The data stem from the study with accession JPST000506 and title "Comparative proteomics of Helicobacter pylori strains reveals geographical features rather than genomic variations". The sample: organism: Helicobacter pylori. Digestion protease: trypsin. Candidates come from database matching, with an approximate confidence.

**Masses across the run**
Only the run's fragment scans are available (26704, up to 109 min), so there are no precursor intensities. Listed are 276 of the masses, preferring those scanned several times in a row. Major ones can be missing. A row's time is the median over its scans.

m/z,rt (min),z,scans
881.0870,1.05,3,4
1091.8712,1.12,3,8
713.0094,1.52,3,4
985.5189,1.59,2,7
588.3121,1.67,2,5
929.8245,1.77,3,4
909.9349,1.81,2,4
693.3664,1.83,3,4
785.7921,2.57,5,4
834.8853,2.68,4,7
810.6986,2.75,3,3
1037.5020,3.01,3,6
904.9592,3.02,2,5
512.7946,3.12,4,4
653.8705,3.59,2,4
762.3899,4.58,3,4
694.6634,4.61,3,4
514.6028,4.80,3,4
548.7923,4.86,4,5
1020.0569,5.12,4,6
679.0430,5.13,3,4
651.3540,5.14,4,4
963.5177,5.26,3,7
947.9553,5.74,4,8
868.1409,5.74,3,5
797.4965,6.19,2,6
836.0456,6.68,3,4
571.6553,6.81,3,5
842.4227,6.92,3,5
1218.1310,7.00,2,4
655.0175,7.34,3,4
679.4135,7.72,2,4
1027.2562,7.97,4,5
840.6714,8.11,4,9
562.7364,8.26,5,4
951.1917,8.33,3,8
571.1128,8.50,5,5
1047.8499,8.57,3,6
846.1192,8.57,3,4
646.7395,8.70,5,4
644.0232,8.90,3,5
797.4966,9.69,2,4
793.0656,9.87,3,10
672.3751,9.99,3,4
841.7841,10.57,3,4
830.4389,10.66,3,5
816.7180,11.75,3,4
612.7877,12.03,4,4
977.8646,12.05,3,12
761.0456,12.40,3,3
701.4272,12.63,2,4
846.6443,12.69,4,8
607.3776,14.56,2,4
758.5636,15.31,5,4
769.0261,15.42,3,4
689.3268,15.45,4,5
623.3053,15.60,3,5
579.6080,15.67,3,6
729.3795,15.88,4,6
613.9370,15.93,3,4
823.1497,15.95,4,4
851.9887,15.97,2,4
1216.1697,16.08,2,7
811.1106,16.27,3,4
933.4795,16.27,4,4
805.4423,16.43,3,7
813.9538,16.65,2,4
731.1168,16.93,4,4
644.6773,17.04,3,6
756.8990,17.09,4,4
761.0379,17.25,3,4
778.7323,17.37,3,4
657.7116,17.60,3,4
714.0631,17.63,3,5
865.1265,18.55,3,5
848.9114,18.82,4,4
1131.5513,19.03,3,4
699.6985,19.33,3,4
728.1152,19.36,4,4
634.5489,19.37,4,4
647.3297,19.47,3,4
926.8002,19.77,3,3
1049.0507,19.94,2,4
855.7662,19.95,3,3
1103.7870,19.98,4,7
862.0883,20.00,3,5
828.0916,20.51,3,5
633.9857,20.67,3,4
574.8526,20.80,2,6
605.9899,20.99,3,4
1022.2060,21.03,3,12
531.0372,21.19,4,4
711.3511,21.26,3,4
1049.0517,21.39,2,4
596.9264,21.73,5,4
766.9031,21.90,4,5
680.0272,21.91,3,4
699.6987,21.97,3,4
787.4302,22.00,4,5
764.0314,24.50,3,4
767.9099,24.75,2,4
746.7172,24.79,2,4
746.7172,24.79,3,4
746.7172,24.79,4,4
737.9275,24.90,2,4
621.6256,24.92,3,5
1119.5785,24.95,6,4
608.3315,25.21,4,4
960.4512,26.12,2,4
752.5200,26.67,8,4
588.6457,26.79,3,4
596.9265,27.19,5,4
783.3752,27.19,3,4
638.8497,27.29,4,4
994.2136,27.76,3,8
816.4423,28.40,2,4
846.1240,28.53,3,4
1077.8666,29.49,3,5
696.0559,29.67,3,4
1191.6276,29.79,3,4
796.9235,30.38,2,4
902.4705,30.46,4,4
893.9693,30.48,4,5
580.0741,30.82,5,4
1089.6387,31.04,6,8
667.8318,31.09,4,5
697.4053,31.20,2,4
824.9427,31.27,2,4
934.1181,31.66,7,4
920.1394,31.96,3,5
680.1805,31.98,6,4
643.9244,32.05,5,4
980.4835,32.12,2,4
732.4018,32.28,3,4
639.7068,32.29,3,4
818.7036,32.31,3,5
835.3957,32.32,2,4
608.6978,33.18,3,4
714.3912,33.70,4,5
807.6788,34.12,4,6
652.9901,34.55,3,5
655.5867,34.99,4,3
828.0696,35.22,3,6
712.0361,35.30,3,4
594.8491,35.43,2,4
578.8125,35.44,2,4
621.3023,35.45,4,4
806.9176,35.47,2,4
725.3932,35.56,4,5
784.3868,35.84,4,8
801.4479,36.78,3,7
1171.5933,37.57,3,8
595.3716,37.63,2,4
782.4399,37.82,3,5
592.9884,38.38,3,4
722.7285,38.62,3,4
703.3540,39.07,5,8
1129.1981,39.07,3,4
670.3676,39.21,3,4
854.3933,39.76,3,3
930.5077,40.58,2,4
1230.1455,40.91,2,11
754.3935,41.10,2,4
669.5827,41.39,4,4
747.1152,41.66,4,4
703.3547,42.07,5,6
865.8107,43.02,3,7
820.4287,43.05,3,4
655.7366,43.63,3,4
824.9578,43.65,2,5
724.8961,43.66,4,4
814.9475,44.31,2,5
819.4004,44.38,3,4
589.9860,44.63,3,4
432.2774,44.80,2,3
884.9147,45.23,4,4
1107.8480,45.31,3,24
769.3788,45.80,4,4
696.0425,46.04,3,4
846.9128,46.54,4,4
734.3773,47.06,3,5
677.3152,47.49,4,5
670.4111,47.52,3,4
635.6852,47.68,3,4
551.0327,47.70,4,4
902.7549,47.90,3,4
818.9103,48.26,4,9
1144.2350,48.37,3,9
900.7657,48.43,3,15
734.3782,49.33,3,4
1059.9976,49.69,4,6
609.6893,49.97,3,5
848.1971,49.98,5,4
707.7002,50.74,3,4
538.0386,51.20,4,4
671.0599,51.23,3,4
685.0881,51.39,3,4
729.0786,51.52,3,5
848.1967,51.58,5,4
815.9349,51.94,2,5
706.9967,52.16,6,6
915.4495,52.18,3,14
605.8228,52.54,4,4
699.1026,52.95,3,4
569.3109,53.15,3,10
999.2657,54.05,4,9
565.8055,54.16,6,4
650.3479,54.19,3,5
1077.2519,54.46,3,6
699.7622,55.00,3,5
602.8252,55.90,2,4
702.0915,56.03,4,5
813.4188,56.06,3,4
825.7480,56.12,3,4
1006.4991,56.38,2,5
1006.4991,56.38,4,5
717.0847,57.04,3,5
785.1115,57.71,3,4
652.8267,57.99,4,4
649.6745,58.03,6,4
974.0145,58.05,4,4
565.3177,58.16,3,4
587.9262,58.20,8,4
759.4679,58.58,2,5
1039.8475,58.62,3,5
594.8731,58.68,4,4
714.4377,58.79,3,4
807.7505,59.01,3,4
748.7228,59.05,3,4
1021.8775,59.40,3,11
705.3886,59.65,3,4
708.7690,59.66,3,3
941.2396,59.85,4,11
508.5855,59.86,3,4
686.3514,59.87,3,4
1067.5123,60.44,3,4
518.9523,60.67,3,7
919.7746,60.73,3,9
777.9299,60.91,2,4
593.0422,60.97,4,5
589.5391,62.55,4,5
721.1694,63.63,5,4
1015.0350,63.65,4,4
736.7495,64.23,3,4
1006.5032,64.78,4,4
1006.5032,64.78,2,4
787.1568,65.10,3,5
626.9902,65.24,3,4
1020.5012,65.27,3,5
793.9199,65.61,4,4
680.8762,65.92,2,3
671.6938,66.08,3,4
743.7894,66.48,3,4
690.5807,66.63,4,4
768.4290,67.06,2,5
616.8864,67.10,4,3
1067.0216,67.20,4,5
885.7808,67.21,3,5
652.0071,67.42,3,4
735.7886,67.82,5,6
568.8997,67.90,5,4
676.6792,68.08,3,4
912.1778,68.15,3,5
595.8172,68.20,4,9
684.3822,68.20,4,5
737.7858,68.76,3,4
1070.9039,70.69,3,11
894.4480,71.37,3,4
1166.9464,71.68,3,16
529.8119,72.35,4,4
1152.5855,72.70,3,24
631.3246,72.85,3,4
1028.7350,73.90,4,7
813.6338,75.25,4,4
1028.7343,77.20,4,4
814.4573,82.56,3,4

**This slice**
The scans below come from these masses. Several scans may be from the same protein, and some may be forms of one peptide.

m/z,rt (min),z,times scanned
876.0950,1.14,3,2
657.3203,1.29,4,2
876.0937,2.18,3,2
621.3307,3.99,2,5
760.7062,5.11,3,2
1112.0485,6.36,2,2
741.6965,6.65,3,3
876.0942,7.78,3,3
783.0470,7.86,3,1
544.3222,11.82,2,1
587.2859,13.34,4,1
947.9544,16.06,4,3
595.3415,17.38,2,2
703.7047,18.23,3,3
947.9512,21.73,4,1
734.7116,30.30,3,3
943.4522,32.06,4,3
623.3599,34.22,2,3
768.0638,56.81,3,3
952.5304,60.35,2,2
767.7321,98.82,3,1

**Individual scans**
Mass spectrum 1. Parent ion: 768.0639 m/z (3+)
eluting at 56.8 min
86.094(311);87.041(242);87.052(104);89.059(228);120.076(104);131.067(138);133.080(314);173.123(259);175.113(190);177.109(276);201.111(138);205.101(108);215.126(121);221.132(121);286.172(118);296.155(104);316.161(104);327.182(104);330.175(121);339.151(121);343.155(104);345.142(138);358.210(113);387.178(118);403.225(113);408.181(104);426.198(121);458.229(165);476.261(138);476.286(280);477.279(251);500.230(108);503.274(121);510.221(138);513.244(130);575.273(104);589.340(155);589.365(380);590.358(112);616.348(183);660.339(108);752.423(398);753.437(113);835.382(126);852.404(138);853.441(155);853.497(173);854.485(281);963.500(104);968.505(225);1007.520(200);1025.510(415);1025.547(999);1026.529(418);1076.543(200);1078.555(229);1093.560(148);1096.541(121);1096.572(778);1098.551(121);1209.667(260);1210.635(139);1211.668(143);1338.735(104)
Interpretation: SLN(+0.98)AGFFGGIQLAGDTYISTLR (likely, 65%); SLNAGFFGGIQLAGDTYISTLR picked at isotope +1 (unlikely, 10%)
The extra dalton could be deamidation or an isotope peak.
Peak assignments, taking the likeliest candidate:
mz,ion
476.286,y4
589.365,y5
752.423,y6
968.505,y8
1025.510,y9
1096.572,y10
1209.667,y11
852.404,b9
1007.520,y9-H2O
1078.555,y10-H2O
660.339,y12-H2O^2
426.198,b5-H2O
345.142,int(AGDT)
86.094,imm. L/I

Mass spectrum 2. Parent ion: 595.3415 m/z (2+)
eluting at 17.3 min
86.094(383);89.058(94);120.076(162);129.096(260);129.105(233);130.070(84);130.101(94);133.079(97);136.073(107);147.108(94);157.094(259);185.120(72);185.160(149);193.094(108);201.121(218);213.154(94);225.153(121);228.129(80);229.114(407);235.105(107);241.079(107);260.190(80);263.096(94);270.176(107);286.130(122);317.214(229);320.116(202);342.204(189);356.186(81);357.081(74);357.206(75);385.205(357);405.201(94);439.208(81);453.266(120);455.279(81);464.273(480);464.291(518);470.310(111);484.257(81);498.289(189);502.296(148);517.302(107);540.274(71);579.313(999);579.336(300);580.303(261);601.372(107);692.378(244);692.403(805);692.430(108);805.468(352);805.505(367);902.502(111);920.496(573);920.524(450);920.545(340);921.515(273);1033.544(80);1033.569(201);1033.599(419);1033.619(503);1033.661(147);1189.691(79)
Interpretation: GVLDLLN(+0.98)FGLK (confident, 99%)
Peak assignments:
mz,ion
317.214,y3
464.291,y4
579.313,y5
692.403,y6
805.468,y7
920.496,y8
1033.599,y9
517.302,y9^2
385.205,b4
498.289,b5
902.502,y8-H2O
86.094,imm. L/I

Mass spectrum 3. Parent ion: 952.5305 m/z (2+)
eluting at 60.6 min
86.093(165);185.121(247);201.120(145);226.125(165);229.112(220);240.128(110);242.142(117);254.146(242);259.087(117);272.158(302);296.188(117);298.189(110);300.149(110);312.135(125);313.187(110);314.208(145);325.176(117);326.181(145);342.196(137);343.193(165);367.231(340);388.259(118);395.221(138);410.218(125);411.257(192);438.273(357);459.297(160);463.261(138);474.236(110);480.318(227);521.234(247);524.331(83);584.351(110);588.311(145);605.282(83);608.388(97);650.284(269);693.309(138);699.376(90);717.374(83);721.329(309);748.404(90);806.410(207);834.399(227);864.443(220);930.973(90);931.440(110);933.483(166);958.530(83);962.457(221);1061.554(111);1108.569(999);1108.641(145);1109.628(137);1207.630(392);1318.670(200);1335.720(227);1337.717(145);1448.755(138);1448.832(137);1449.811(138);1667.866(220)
Interpretation: ALASLIQVPFFEEALQK (confident, 99%)
Peak assignments:
mz,ion
388.259,y3
459.297,y4
717.374,y6
864.443,y7
1108.569,y9
1207.630,y10
1335.720,y11
1448.755,y12
343.193,b4
699.376,y6-H2O
1318.670,y11-NH3
438.273,b5-H2O
272.158,int(LAS)
313.187,int(ALQ)
314.208,int(SLI)
521.234,int(PFFE)

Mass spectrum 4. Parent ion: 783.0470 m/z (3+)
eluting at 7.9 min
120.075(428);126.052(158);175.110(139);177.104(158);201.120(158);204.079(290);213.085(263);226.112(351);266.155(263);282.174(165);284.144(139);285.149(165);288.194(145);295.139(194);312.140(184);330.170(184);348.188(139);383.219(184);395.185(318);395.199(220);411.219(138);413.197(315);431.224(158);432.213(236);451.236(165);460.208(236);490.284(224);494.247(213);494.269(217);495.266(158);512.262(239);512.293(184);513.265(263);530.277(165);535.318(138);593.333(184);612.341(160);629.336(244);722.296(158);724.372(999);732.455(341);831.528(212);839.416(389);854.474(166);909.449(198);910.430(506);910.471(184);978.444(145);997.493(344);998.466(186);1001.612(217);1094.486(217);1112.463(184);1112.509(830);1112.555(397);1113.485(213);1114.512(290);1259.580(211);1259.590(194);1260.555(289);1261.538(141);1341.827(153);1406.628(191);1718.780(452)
Interpretation: ETVTVVPGASFFN(+0.98)SADSFAMIR (probable, 90%)
Peak assignments:
mz,ion
490.284,y4
724.372,y6
839.416,y7
910.430,y8
997.493,y9
1112.509,y10
1259.580,y11
1406.628,y12
1718.780,y16
909.449,y17^2
330.170,b3
431.224,b4
530.277,b5
854.474,b9
1094.486,y10-H2O
213.085,b2-H2O
413.197,b4-H2O
512.262,b5-H2O

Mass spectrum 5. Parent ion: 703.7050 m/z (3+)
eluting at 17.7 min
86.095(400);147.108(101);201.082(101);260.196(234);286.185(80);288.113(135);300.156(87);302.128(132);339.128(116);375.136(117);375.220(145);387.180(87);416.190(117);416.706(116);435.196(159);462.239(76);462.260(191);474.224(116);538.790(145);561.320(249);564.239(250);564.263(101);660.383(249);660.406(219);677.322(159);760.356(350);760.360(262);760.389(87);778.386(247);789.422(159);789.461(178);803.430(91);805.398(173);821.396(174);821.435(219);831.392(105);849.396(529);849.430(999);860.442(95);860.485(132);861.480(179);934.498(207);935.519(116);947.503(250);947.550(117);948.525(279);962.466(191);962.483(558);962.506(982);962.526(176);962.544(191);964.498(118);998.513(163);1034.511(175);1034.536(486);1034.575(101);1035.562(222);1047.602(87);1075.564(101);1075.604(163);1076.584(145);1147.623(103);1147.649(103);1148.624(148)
Interpretation: RYDELTALLSSAEVVSDIK (confident, 99%)
Peak assignments:
mz,ion
260.196,y2
375.220,y3
462.260,y4
561.320,y5
660.383,y6
789.422,y7
860.485,y8
947.503,y9
1034.536,y10
1147.623,y11
435.196,b3
564.239,b4
677.322,b5
778.386,b6
849.396,b7
962.483,b8
1075.564,b9
760.360,b6-H2O
831.392,b7-H2O
934.498,a8
300.156,int(AEV)
86.095,imm. L/I

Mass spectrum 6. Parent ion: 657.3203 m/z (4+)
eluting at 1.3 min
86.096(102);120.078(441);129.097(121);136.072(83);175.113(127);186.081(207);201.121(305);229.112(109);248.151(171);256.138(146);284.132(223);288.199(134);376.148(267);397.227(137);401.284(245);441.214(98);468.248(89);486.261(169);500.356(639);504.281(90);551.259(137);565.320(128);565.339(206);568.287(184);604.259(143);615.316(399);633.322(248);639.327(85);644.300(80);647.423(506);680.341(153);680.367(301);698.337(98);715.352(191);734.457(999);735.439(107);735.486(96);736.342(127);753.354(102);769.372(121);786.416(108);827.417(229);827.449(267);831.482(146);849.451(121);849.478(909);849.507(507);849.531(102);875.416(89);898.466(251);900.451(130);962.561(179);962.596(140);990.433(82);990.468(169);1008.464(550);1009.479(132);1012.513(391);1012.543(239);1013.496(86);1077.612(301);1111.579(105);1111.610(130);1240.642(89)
Interpretation: ANPWLGNFAAGNSSQVNAFN(+0.98)GFITK (probable, 90%)
Peak assignments:
mz,ion
565.339,y5
680.367,y6
827.417,y7
898.466,y8
1012.513,y9
1111.579,y10
639.327,b6
753.354,b7
900.451,b8
698.337,y13-H2O^2
736.342,b7-NH3
86.096,imm. L/I

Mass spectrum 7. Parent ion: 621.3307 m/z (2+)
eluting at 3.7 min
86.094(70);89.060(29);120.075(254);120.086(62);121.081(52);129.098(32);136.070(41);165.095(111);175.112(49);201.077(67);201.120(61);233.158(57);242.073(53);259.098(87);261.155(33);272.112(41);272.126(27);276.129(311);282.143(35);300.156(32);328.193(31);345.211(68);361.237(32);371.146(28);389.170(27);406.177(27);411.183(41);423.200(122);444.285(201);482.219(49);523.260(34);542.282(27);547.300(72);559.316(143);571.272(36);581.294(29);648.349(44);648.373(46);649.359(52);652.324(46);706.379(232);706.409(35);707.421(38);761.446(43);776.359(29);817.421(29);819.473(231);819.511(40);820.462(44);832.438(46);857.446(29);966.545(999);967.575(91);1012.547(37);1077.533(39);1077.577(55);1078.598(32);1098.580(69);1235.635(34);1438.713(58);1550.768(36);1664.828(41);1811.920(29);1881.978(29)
Interpretation: FQFLFDVGLR (confident, 99%)
Peak assignments:
mz,ion
444.285,y4
559.316,y5
706.379,y6
819.473,y7
966.545,y8
276.129,b2
423.200,b3
328.193,y3-NH3
542.282,y5-NH3
1077.577,y9-NH3
406.177,b3-NH3
86.094,imm. L/I

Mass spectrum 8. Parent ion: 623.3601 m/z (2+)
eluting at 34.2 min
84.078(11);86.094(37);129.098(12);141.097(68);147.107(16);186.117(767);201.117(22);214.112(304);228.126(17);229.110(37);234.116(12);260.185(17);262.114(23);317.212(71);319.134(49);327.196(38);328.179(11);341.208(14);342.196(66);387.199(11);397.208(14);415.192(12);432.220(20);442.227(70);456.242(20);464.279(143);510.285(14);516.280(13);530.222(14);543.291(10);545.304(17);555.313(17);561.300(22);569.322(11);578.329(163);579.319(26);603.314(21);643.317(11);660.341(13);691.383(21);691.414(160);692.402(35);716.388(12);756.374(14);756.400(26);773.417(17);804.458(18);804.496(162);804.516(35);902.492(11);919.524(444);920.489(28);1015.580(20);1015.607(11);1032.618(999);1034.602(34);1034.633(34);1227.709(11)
Interpretation: (+57.02)-GVLDLLNFGLK (likely, 70%)
Peak assignments:
mz,ion
317.212,y3
464.279,y4
578.329,y5
691.414,y6
804.496,y7
919.524,y8
1032.618,y9
327.196,b3
442.227,b4
555.313,b5
561.300,y5-NH3
902.492,y8-NH3
1015.580,y9-NH3
432.220,int(LNFG)
456.242,int(DLLN)
86.094,imm. L/I

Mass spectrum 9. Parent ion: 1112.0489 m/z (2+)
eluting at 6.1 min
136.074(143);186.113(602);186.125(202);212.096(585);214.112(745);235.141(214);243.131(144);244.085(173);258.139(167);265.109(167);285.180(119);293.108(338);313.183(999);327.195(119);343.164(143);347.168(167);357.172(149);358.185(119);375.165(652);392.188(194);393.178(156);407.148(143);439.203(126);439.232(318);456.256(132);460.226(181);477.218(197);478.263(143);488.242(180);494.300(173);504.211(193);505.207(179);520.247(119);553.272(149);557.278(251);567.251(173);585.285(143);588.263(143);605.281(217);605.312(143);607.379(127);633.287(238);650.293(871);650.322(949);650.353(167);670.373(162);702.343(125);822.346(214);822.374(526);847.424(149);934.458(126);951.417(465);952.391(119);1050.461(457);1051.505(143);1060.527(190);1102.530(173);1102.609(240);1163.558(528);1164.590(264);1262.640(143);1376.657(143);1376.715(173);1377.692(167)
Interpretation: NVVYEIENVLVEGDPNYEK (confident, 99%)
Peak assignments:
mz,ion
553.272,y4
650.322,y5
822.374,y7
951.417,y8
1050.461,y9
1163.558,y10
1262.640,y11
1376.657,y12
313.183,b3
605.281,b5
847.424,b7
1060.527,b9
633.287,y5-NH3
588.263,b5-NH3
186.125,a2
343.164,int(ENV)
375.165,int(PNY)
504.211,int(PNYE)
136.074,imm. Y

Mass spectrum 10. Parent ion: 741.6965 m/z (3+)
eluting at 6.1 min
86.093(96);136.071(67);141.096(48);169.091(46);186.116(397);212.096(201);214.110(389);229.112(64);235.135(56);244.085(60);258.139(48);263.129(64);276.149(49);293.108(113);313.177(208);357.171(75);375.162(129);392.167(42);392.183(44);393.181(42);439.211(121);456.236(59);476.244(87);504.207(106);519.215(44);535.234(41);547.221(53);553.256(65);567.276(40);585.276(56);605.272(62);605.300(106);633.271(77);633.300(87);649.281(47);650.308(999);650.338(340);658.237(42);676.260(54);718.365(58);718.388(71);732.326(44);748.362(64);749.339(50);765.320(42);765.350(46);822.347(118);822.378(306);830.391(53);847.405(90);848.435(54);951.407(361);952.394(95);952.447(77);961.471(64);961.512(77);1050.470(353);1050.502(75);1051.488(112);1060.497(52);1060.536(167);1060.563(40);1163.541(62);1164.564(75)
Same neutral mass as scan 9, in a different charge state and at about the same time. The peaks in common include scan 9's b7, b9, y5, y7, y8, y9 and y10.
Interpretation: NVVYEIENVLVEGDPNYEK (confident, 99%)
Peak assignments:
mz,ion
439.211,y3
553.256,y4
650.308,y5
765.350,y6
822.378,y7
951.407,y8
1050.470,y9
1163.541,y10
476.244,b4
605.300,b5
718.388,b6
847.405,b7
961.471,b8
1060.536,b9
633.300,y5-NH3
830.391,b7-NH3
392.183,int(VYE)
504.207,int(PNYE)

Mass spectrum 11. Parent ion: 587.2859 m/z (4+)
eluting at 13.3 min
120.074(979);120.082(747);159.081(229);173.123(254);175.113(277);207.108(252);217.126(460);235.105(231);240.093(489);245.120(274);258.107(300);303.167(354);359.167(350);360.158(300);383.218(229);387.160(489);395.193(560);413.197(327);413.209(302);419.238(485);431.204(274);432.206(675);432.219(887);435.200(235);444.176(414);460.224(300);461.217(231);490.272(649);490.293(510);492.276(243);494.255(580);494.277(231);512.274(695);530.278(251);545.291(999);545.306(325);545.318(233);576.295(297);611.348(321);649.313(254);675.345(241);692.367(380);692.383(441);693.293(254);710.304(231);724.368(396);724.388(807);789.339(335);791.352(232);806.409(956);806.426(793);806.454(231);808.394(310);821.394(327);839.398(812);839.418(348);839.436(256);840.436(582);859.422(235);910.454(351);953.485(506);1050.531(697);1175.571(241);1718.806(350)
Compared with scan 4, this peptide measures about 1.00 Da lighter. Shared peaks include that scan's b5, y4, y6 and y7.
Interpretation: ETVTVVPGASFFNSADSFAMIR (probable, 90%)
Peak assignments:
mz,ion
419.238,y3
490.272,y4
724.388,y6
839.418,y7
910.454,y8
530.278,b5
821.394,y7-H2O
413.209,b4-H2O
512.274,b5-H2O
611.348,b6-H2O
120.082,imm. F

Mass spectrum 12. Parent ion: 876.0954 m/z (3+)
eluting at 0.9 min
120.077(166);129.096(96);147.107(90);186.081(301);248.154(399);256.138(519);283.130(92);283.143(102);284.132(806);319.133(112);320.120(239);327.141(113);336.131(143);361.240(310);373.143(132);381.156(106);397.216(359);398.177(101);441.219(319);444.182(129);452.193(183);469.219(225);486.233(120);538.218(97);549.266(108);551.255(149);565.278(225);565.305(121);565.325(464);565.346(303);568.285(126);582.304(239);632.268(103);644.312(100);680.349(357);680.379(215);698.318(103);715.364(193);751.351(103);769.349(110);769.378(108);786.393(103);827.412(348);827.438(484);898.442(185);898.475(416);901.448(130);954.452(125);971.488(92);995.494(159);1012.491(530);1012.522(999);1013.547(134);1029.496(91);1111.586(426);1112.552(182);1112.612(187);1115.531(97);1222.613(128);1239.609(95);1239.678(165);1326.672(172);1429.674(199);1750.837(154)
The same neutral mass as scan 6, at another charge and at about the same time. Recurring here: that scan's y5, y8, y9 and y10.
Interpretation: ANPWLGNFAAGNSSQVNAFN(+0.98)GFITK (probable, 95%)
Peak assignments:
mz,ion
361.240,y3
565.325,y5
680.349,y6
827.438,y7
898.475,y8
1012.522,y9
1111.586,y10
1326.672,y12
283.143,b3
469.219,b4
582.304,b5
971.488,b9
441.219,y8-NH3^2
995.494,y9-NH3
1222.613,y11-NH3
452.193,b4-NH3
565.278,b5-NH3
954.452,b9-NH3
715.364,int(PWLGNF)

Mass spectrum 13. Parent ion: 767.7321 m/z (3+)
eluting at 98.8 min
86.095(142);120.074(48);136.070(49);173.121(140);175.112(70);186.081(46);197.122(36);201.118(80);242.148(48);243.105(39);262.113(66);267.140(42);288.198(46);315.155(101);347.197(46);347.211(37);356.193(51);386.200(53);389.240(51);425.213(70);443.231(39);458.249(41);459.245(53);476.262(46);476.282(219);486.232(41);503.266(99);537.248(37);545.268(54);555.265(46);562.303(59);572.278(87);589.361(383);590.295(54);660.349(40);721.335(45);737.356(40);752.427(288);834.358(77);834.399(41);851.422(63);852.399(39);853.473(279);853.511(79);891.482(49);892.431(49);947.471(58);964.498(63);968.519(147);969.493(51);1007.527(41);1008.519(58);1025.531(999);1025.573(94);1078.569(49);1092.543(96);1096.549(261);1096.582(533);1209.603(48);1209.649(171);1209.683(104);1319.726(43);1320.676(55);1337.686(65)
Interpretation: SLNAGFFGGIQLAGDTYISTLR (confident, 99%)
Peak assignments:
mz,ion
288.198,y2
476.282,y4
589.361,y5
752.427,y6
853.473,y7
968.519,y8
1025.531,y9
1096.549,y10
1209.649,y11
1337.686,y12
386.200,b4
443.231,b5
590.295,b6
737.356,b7
851.422,b9
964.498,b10
1092.543,b11
1007.527,y9-H2O
1008.519,y9-NH3
1078.569,y10-H2O
1320.676,y12-NH3
660.349,y12-H2O^2
425.213,b5-H2O
572.278,b6-H2O
947.471,b10-NH3
242.148,int(IQ)
243.105,int(NAG)
356.193,int(LNAG)
86.095,imm. L/I

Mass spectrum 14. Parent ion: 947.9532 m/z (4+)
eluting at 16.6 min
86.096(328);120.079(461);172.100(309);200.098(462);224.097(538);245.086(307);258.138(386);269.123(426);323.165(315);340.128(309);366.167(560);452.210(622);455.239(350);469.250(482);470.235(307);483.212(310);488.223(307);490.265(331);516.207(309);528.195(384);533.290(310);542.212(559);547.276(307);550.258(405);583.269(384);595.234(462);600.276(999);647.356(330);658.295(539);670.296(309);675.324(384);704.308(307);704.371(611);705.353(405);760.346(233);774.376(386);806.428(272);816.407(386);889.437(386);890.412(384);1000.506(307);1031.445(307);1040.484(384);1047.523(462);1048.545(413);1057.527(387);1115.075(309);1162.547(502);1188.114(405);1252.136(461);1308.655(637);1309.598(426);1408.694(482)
Interpretation: QASVTMGPSGNGGAAGAFLDAALAQHVFN(+0.98)SANAGNDLSAK (probable, 85%)
Peak assignments:
mz,ion
533.290,y5
647.356,y6
704.371,y7
889.437,y9
1047.523,y11
1162.547,y12
1309.598,y13
1408.694,y14
1000.506,y20^2
1188.114,y23^2
1252.136,y25^2
675.324,b7
269.123,b3-H2O
469.250,b5-H2O
470.235,b5-NH3
658.295,b7-NH3
86.096,imm. L/I
120.079,imm. F

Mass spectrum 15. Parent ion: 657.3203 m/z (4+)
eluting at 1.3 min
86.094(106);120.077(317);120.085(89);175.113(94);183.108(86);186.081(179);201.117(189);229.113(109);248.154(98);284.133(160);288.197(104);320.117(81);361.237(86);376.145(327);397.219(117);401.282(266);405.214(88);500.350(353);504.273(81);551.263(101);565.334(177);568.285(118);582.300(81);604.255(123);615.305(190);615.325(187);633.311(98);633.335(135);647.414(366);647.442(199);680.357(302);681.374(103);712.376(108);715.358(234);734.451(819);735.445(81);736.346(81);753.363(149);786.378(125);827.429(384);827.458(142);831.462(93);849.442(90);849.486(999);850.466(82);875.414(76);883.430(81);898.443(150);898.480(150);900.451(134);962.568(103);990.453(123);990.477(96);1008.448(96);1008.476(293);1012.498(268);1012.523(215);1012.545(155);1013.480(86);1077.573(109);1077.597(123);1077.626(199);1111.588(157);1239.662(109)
Same precursor as scan 6 and at about the same time. The peaks in common include scan 6's b7, b8, y5, y6, y7, y8, y9 and y10.
Interpretation: ANPWLGNFAAGNSSQVNAFN(+0.98)GFITK (probable, 90%)
Peak assignments:
mz,ion
361.237,y3
565.334,y5
680.357,y6
827.429,y7
898.480,y8
1012.498,y9
1111.588,y10
582.300,b5
753.363,b7
900.451,b8
405.214,y7-H2O^2
736.346,b7-NH3
86.094,imm. L/I

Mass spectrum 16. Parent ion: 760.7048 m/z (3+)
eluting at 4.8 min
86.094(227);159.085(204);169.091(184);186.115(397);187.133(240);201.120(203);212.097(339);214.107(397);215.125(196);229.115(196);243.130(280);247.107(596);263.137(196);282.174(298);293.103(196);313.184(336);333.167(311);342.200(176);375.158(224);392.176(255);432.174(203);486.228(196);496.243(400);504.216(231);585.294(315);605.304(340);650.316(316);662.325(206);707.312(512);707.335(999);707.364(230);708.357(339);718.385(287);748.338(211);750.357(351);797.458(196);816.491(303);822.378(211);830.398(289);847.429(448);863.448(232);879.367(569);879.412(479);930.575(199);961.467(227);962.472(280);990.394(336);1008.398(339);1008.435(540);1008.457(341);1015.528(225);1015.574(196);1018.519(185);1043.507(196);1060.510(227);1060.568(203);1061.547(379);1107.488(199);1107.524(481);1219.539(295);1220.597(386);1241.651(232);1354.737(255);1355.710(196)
Relative to scan 9, this peptide measures about 57.01 Da heavier. The peaks in common include that scan's b3, b7 and b9. Shifted by that mass: that scan's y5 to 707.335, y7 to 879.367, y8 to 1008.435, y9 to 1107.488.
Interpretation: NVVYEIENVLVEGDPNYE(+57.02)K (possible, 60%); NVVYEIENVLVEGDPNYEK(+57.02) (unlikely, 5%); NVVYEIENVLVE(+57.02)GDPNYEK (unlikely, 5%)
The fragments leave the site open.
Peak assignments, taking the likeliest candidate:
mz,ion
496.243,y3
707.335,y5
822.378,y6
879.367,y7
1008.435,y8
1107.488,y9
1220.597,y10
313.184,b3
605.304,b5
718.385,b6
847.429,b7
961.467,b8
1060.510,b9
708.357,y12-H2O^2
830.398,b7-NH3
1043.507,b9-NH3
86.094,imm. L/I

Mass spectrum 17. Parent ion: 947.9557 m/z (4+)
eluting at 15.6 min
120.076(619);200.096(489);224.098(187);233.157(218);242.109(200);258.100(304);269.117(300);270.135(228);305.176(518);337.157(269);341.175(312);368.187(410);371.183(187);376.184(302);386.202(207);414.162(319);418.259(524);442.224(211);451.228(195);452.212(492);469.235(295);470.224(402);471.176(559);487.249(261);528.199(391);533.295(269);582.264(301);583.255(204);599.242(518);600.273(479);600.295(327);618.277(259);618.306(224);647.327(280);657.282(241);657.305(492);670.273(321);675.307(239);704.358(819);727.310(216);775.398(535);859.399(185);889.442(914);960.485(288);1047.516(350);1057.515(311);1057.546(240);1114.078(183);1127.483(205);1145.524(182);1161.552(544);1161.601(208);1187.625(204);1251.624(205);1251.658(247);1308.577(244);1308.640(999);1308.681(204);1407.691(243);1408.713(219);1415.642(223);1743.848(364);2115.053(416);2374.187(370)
Interpretation: QASVTMGPSGNGGAAGAFLDAALAQHVFNSANAGNDLSAK picked at isotope +1 (possible, 45%); QASVTMGPSGN(+0.98)GGAAGAFLDAALAQHVFNSANAGNDLSAK (possible, 40%)
The extra dalton could be deamidation or an isotope peak.
Peak assignments, taking the likeliest candidate:
mz,ion
305.176,y3
418.259,y4
533.295,y5
647.327,y6
704.358,y7
775.398,y8
889.442,y9
960.485,y10
1047.516,y11
1161.552,y12
1308.640,y13
1407.691,y14
1743.848,y17
1057.515,y21^2
1114.078,y22^2
2374.187,y23
1251.624,y25^2
386.202,b4
487.249,b5
675.307,b7
859.399,b9
368.187,b4-H2O
469.235,b5-H2O
470.224,b5-NH3
600.273,b6-H2O
657.305,b7-H2O
1127.483,b13-NH3

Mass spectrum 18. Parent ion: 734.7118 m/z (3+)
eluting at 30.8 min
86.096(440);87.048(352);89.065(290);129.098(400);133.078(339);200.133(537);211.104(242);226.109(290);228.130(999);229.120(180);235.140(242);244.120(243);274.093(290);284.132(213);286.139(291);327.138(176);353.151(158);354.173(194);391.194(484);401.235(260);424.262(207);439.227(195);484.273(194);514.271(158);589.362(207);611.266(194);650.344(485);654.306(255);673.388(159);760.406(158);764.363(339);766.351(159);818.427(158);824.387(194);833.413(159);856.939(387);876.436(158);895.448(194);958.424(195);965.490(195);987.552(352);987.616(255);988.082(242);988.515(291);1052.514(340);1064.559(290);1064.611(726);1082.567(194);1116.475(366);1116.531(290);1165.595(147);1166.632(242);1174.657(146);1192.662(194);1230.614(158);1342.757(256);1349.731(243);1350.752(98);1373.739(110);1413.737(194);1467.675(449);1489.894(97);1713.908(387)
Interpretation: unknown

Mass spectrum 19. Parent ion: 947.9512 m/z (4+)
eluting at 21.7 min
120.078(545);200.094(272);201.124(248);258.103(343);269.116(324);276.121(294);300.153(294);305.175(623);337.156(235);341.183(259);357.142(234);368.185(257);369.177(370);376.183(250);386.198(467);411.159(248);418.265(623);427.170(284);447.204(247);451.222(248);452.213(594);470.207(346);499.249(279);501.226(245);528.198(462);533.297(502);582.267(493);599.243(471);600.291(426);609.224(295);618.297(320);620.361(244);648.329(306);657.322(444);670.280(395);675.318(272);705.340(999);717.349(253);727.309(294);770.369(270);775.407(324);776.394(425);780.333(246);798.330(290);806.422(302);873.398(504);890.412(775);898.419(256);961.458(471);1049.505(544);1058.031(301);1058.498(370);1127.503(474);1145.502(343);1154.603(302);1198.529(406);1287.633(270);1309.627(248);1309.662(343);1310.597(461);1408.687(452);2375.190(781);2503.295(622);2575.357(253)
Same precursor as scan 14, but 5 min later. A modification may sit on another residue here, which would move the fragments between the two sites. Shared peaks include scan 14's b7, y5 and y14.
Interpretation: QASVTMGPSGNGGAAGAFLDAALAQHVFNSANAGN(+0.98)DLSAK (probable, 90%)
Peak assignments:
mz,ion
418.265,y4
533.297,y5
648.329,y6
705.340,y7
776.394,y8
890.412,y9
961.458,y10
1309.627,y13
1408.687,y14
1058.031,y21^2
2375.190,y23
1287.633,y26^2
386.198,b4
618.297,b6
675.318,b7
201.124,y2-NH3
873.398,y9-NH3
1145.502,y12-NH3
1049.505,y21-NH3^2
369.177,b4-NH3
600.291,b6-H2O
898.419,b10-H2O
1127.503,b13-NH3
1198.529,b14-NH3
470.207,int(PSGNGG)
120.078,imm. F

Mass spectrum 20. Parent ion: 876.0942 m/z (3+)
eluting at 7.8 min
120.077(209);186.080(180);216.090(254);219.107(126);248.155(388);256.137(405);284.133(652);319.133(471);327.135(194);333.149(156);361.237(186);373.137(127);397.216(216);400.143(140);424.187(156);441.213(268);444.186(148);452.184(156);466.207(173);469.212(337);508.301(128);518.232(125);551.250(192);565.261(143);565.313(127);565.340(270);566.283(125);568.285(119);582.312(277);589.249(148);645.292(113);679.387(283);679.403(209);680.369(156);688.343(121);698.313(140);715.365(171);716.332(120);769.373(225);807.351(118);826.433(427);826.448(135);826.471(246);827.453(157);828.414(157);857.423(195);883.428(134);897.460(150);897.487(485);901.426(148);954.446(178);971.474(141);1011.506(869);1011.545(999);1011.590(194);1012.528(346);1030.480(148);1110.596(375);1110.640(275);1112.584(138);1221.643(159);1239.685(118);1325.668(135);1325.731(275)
Interpretation: ANPWLGNFAAGN(+0.98)SSQVNAFNGFITK (unlikely, 30%); ANPWLGN(+0.98)FAAGNSSQVNAFNGFITK (unlikely, 25%); ANPWLGNFAAGNSSQVNAFNGFITK picked at isotope +1 (unlikely, 20%); AN(+0.98)PWLGNFAAGNSSQVNAFNGFITK (unlikely, 10%)
Peak assignments, taking the likeliest candidate:
mz,ion
565.340,y5
679.387,y6
826.448,y7
897.487,y8
1011.545,y9
1110.596,y10
1325.668,y12
828.414,y16^2
469.212,b4
582.312,b5
971.474,b9
1221.643,y11-NH3
883.428,b8-NH3
954.446,b9-NH3
715.365,int(PWLGNF)

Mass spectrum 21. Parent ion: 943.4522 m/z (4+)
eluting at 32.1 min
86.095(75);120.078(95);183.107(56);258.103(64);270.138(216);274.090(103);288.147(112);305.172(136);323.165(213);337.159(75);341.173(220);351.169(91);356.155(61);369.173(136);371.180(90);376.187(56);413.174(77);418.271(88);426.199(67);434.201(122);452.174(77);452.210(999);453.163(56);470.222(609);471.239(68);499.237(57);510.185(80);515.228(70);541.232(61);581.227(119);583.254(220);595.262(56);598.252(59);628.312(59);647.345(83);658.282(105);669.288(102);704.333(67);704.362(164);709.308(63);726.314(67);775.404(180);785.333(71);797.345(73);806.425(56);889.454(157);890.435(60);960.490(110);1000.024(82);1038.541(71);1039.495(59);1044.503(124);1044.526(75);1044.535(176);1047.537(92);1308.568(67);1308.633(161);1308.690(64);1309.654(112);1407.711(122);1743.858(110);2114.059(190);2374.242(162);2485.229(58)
Relative to scan 14, the neutral mass is about 18.00 Da lighter. Recurring here: that scan's y6, y7, y9 and y11.
Interpretation: (-17.03)-QASVTMGPSGNGGAAGAFLDAALAQHVFNSANAGNDLSAK (probable, 90%)
Peak assignments:
mz,ion
418.271,y4
647.345,y6
704.362,y7
775.404,y8
889.454,y9
960.490,y10
1047.537,y11
1308.633,y13
1407.711,y14
1743.858,y17
1000.024,y20^2
2114.059,y21
2374.242,y23
369.173,b4
470.222,b5
658.282,b7
2485.229,y25-NH3
351.169,b4-H2O
452.210,b5-H2O
583.254,b6-H2O
1308.568,b16-H2O
86.095,imm. L/I
120.078,imm. F

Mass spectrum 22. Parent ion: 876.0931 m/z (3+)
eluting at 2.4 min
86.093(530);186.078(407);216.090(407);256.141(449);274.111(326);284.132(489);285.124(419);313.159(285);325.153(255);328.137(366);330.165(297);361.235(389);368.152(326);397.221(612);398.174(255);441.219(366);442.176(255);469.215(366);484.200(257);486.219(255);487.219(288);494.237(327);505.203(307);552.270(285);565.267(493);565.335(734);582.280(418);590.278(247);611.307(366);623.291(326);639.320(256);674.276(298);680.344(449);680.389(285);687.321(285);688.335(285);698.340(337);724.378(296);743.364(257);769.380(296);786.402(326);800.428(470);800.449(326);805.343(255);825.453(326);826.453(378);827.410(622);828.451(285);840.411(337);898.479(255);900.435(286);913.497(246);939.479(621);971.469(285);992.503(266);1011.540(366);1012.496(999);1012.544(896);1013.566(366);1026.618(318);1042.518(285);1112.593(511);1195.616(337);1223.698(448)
Interpretation: ANPWLGNFAAGNSSQVNAFN(+0.98)GFITK (unlikely, 35%); ANPWLGNFAAGN(+0.98)SSQVNAFNGFITK (unlikely, 15%); ANPWLGNFAAGNSSQVN(+0.98)AFNGFITK (unlikely, 10%); ANPWLGNFAAGNSSQVNAFNGFITK picked at isotope +1 (unlikely, 10%)
Peak assignments, taking the likeliest candidate:
mz,ion
565.335,y5
898.479,y8
1012.496,y9
469.215,b4
639.320,b6
900.435,b8
971.469,b9
1042.518,b10
441.219,y8-NH3^2
611.307,y11-H2O^2
698.340,y13-H2O^2
565.267,b5-NH3
397.221,int(PWL)

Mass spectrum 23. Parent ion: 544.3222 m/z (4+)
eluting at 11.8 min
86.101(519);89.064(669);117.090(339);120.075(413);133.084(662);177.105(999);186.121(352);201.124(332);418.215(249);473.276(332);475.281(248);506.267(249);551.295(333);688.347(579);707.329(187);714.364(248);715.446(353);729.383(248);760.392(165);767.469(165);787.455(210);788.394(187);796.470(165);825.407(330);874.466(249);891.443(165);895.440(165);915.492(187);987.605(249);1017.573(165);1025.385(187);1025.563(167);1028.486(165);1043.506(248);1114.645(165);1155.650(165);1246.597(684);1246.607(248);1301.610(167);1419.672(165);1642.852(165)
Interpretation: not identified

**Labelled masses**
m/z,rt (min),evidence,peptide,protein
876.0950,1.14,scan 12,ANPWLGNFAAGNSSQVNAFN(+0.98)GFITK,Membrane protein (A0A1A9H8U9)
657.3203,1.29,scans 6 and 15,ANPWLGNFAAGNSSQVNAFN(+0.98)GFITK,Membrane protein (A0A1A9H8U9)
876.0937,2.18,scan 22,ANPWLGNFAAGNSSQVNAFN(+0.98)GFITK (only a guess),"Membrane protein (A0A1A9H8U9), if the peptide is right"
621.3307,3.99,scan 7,FQFLFDVGLR,Membrane protein (A0A1A9H8U9)
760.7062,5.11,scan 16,NVVYEIENVLVEGDPNYE(+57.02)K (uncertain),"a variant or close relative of rpoA, if the peptide is right"
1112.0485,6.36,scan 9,NVVYEIENVLVEGDPNYEK,a variant or close relative of rpoA
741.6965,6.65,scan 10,NVVYEIENVLVEGDPNYEK,a variant or close relative of rpoA
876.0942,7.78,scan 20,ANPWLGNFAAGN(+0.98)SSQVNAFNGFITK (modification uncertain),Membrane protein (A0A1A9H8U9)
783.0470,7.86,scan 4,ETVTVVPGASFFN(+0.98)SADSFAMIR,a variant or close relative of Succinyl-CoA:3-ketoacid coenzyme A transferase subunit B (A0AB74KNG9)
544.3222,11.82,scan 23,unassigned,-
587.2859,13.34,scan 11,ETVTVVPGASFFNSADSFAMIR,a variant or close relative of Succinyl-CoA:3-ketoacid coenzyme A transferase subunit B (A0AB74KNG9)
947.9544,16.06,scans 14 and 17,QASVTMGPSGNGGAAGAFLDAALAQHVFN(+0.98)SANAGNDLSAK,a variant or close relative of Membrane protein (A0A1A9H8U9)
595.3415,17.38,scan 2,GVLDLLN(+0.98)FGLK,Polyisoprenoid-binding protein (A0A0S1XMA8)
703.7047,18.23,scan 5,RYDELTALLSSAEVVSDIK,prfA
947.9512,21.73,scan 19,QASVTMGPSGNGGAAGAFLDAALAQHVFNSANAGN(+0.98)DLSAK,a variant or close relative of Membrane protein (A0A1A9H8U9)
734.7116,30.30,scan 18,unassigned,-
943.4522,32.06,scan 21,(-17.03)-QASVTMGPSGNGGAAGAFLDAALAQHVFNSANAGNDLSAK,a variant or close relative of Membrane protein (A0A1A9H8U9)
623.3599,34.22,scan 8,(+57.02)-GVLDLLNFGLK (uncertain),"Polyisoprenoid-binding protein (A0A0S1XMA8), if the peptide is right"
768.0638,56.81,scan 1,SLN(+0.98)AGFFGGIQLAGDTYISTLR (uncertain),"Membrane protein (A0A1A9H8U9), if the peptide is right"
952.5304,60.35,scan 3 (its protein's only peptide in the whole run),ALASLIQVPFFEEALQK,a variant or close relative of rsmA (rests on one peptide)
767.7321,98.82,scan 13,SLNAGFFGGIQLAGDTYISTLR,Membrane protein (A0A1A9H8U9)

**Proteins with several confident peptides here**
- Scans 6, 7, 12, 13, 14, 15, 17, 19, 20 and 21: 4 peptides of Membrane protein (AA973_04150, A0A1A9H8U9) or of its close relatives. Scans 1 and 22 may belong here too.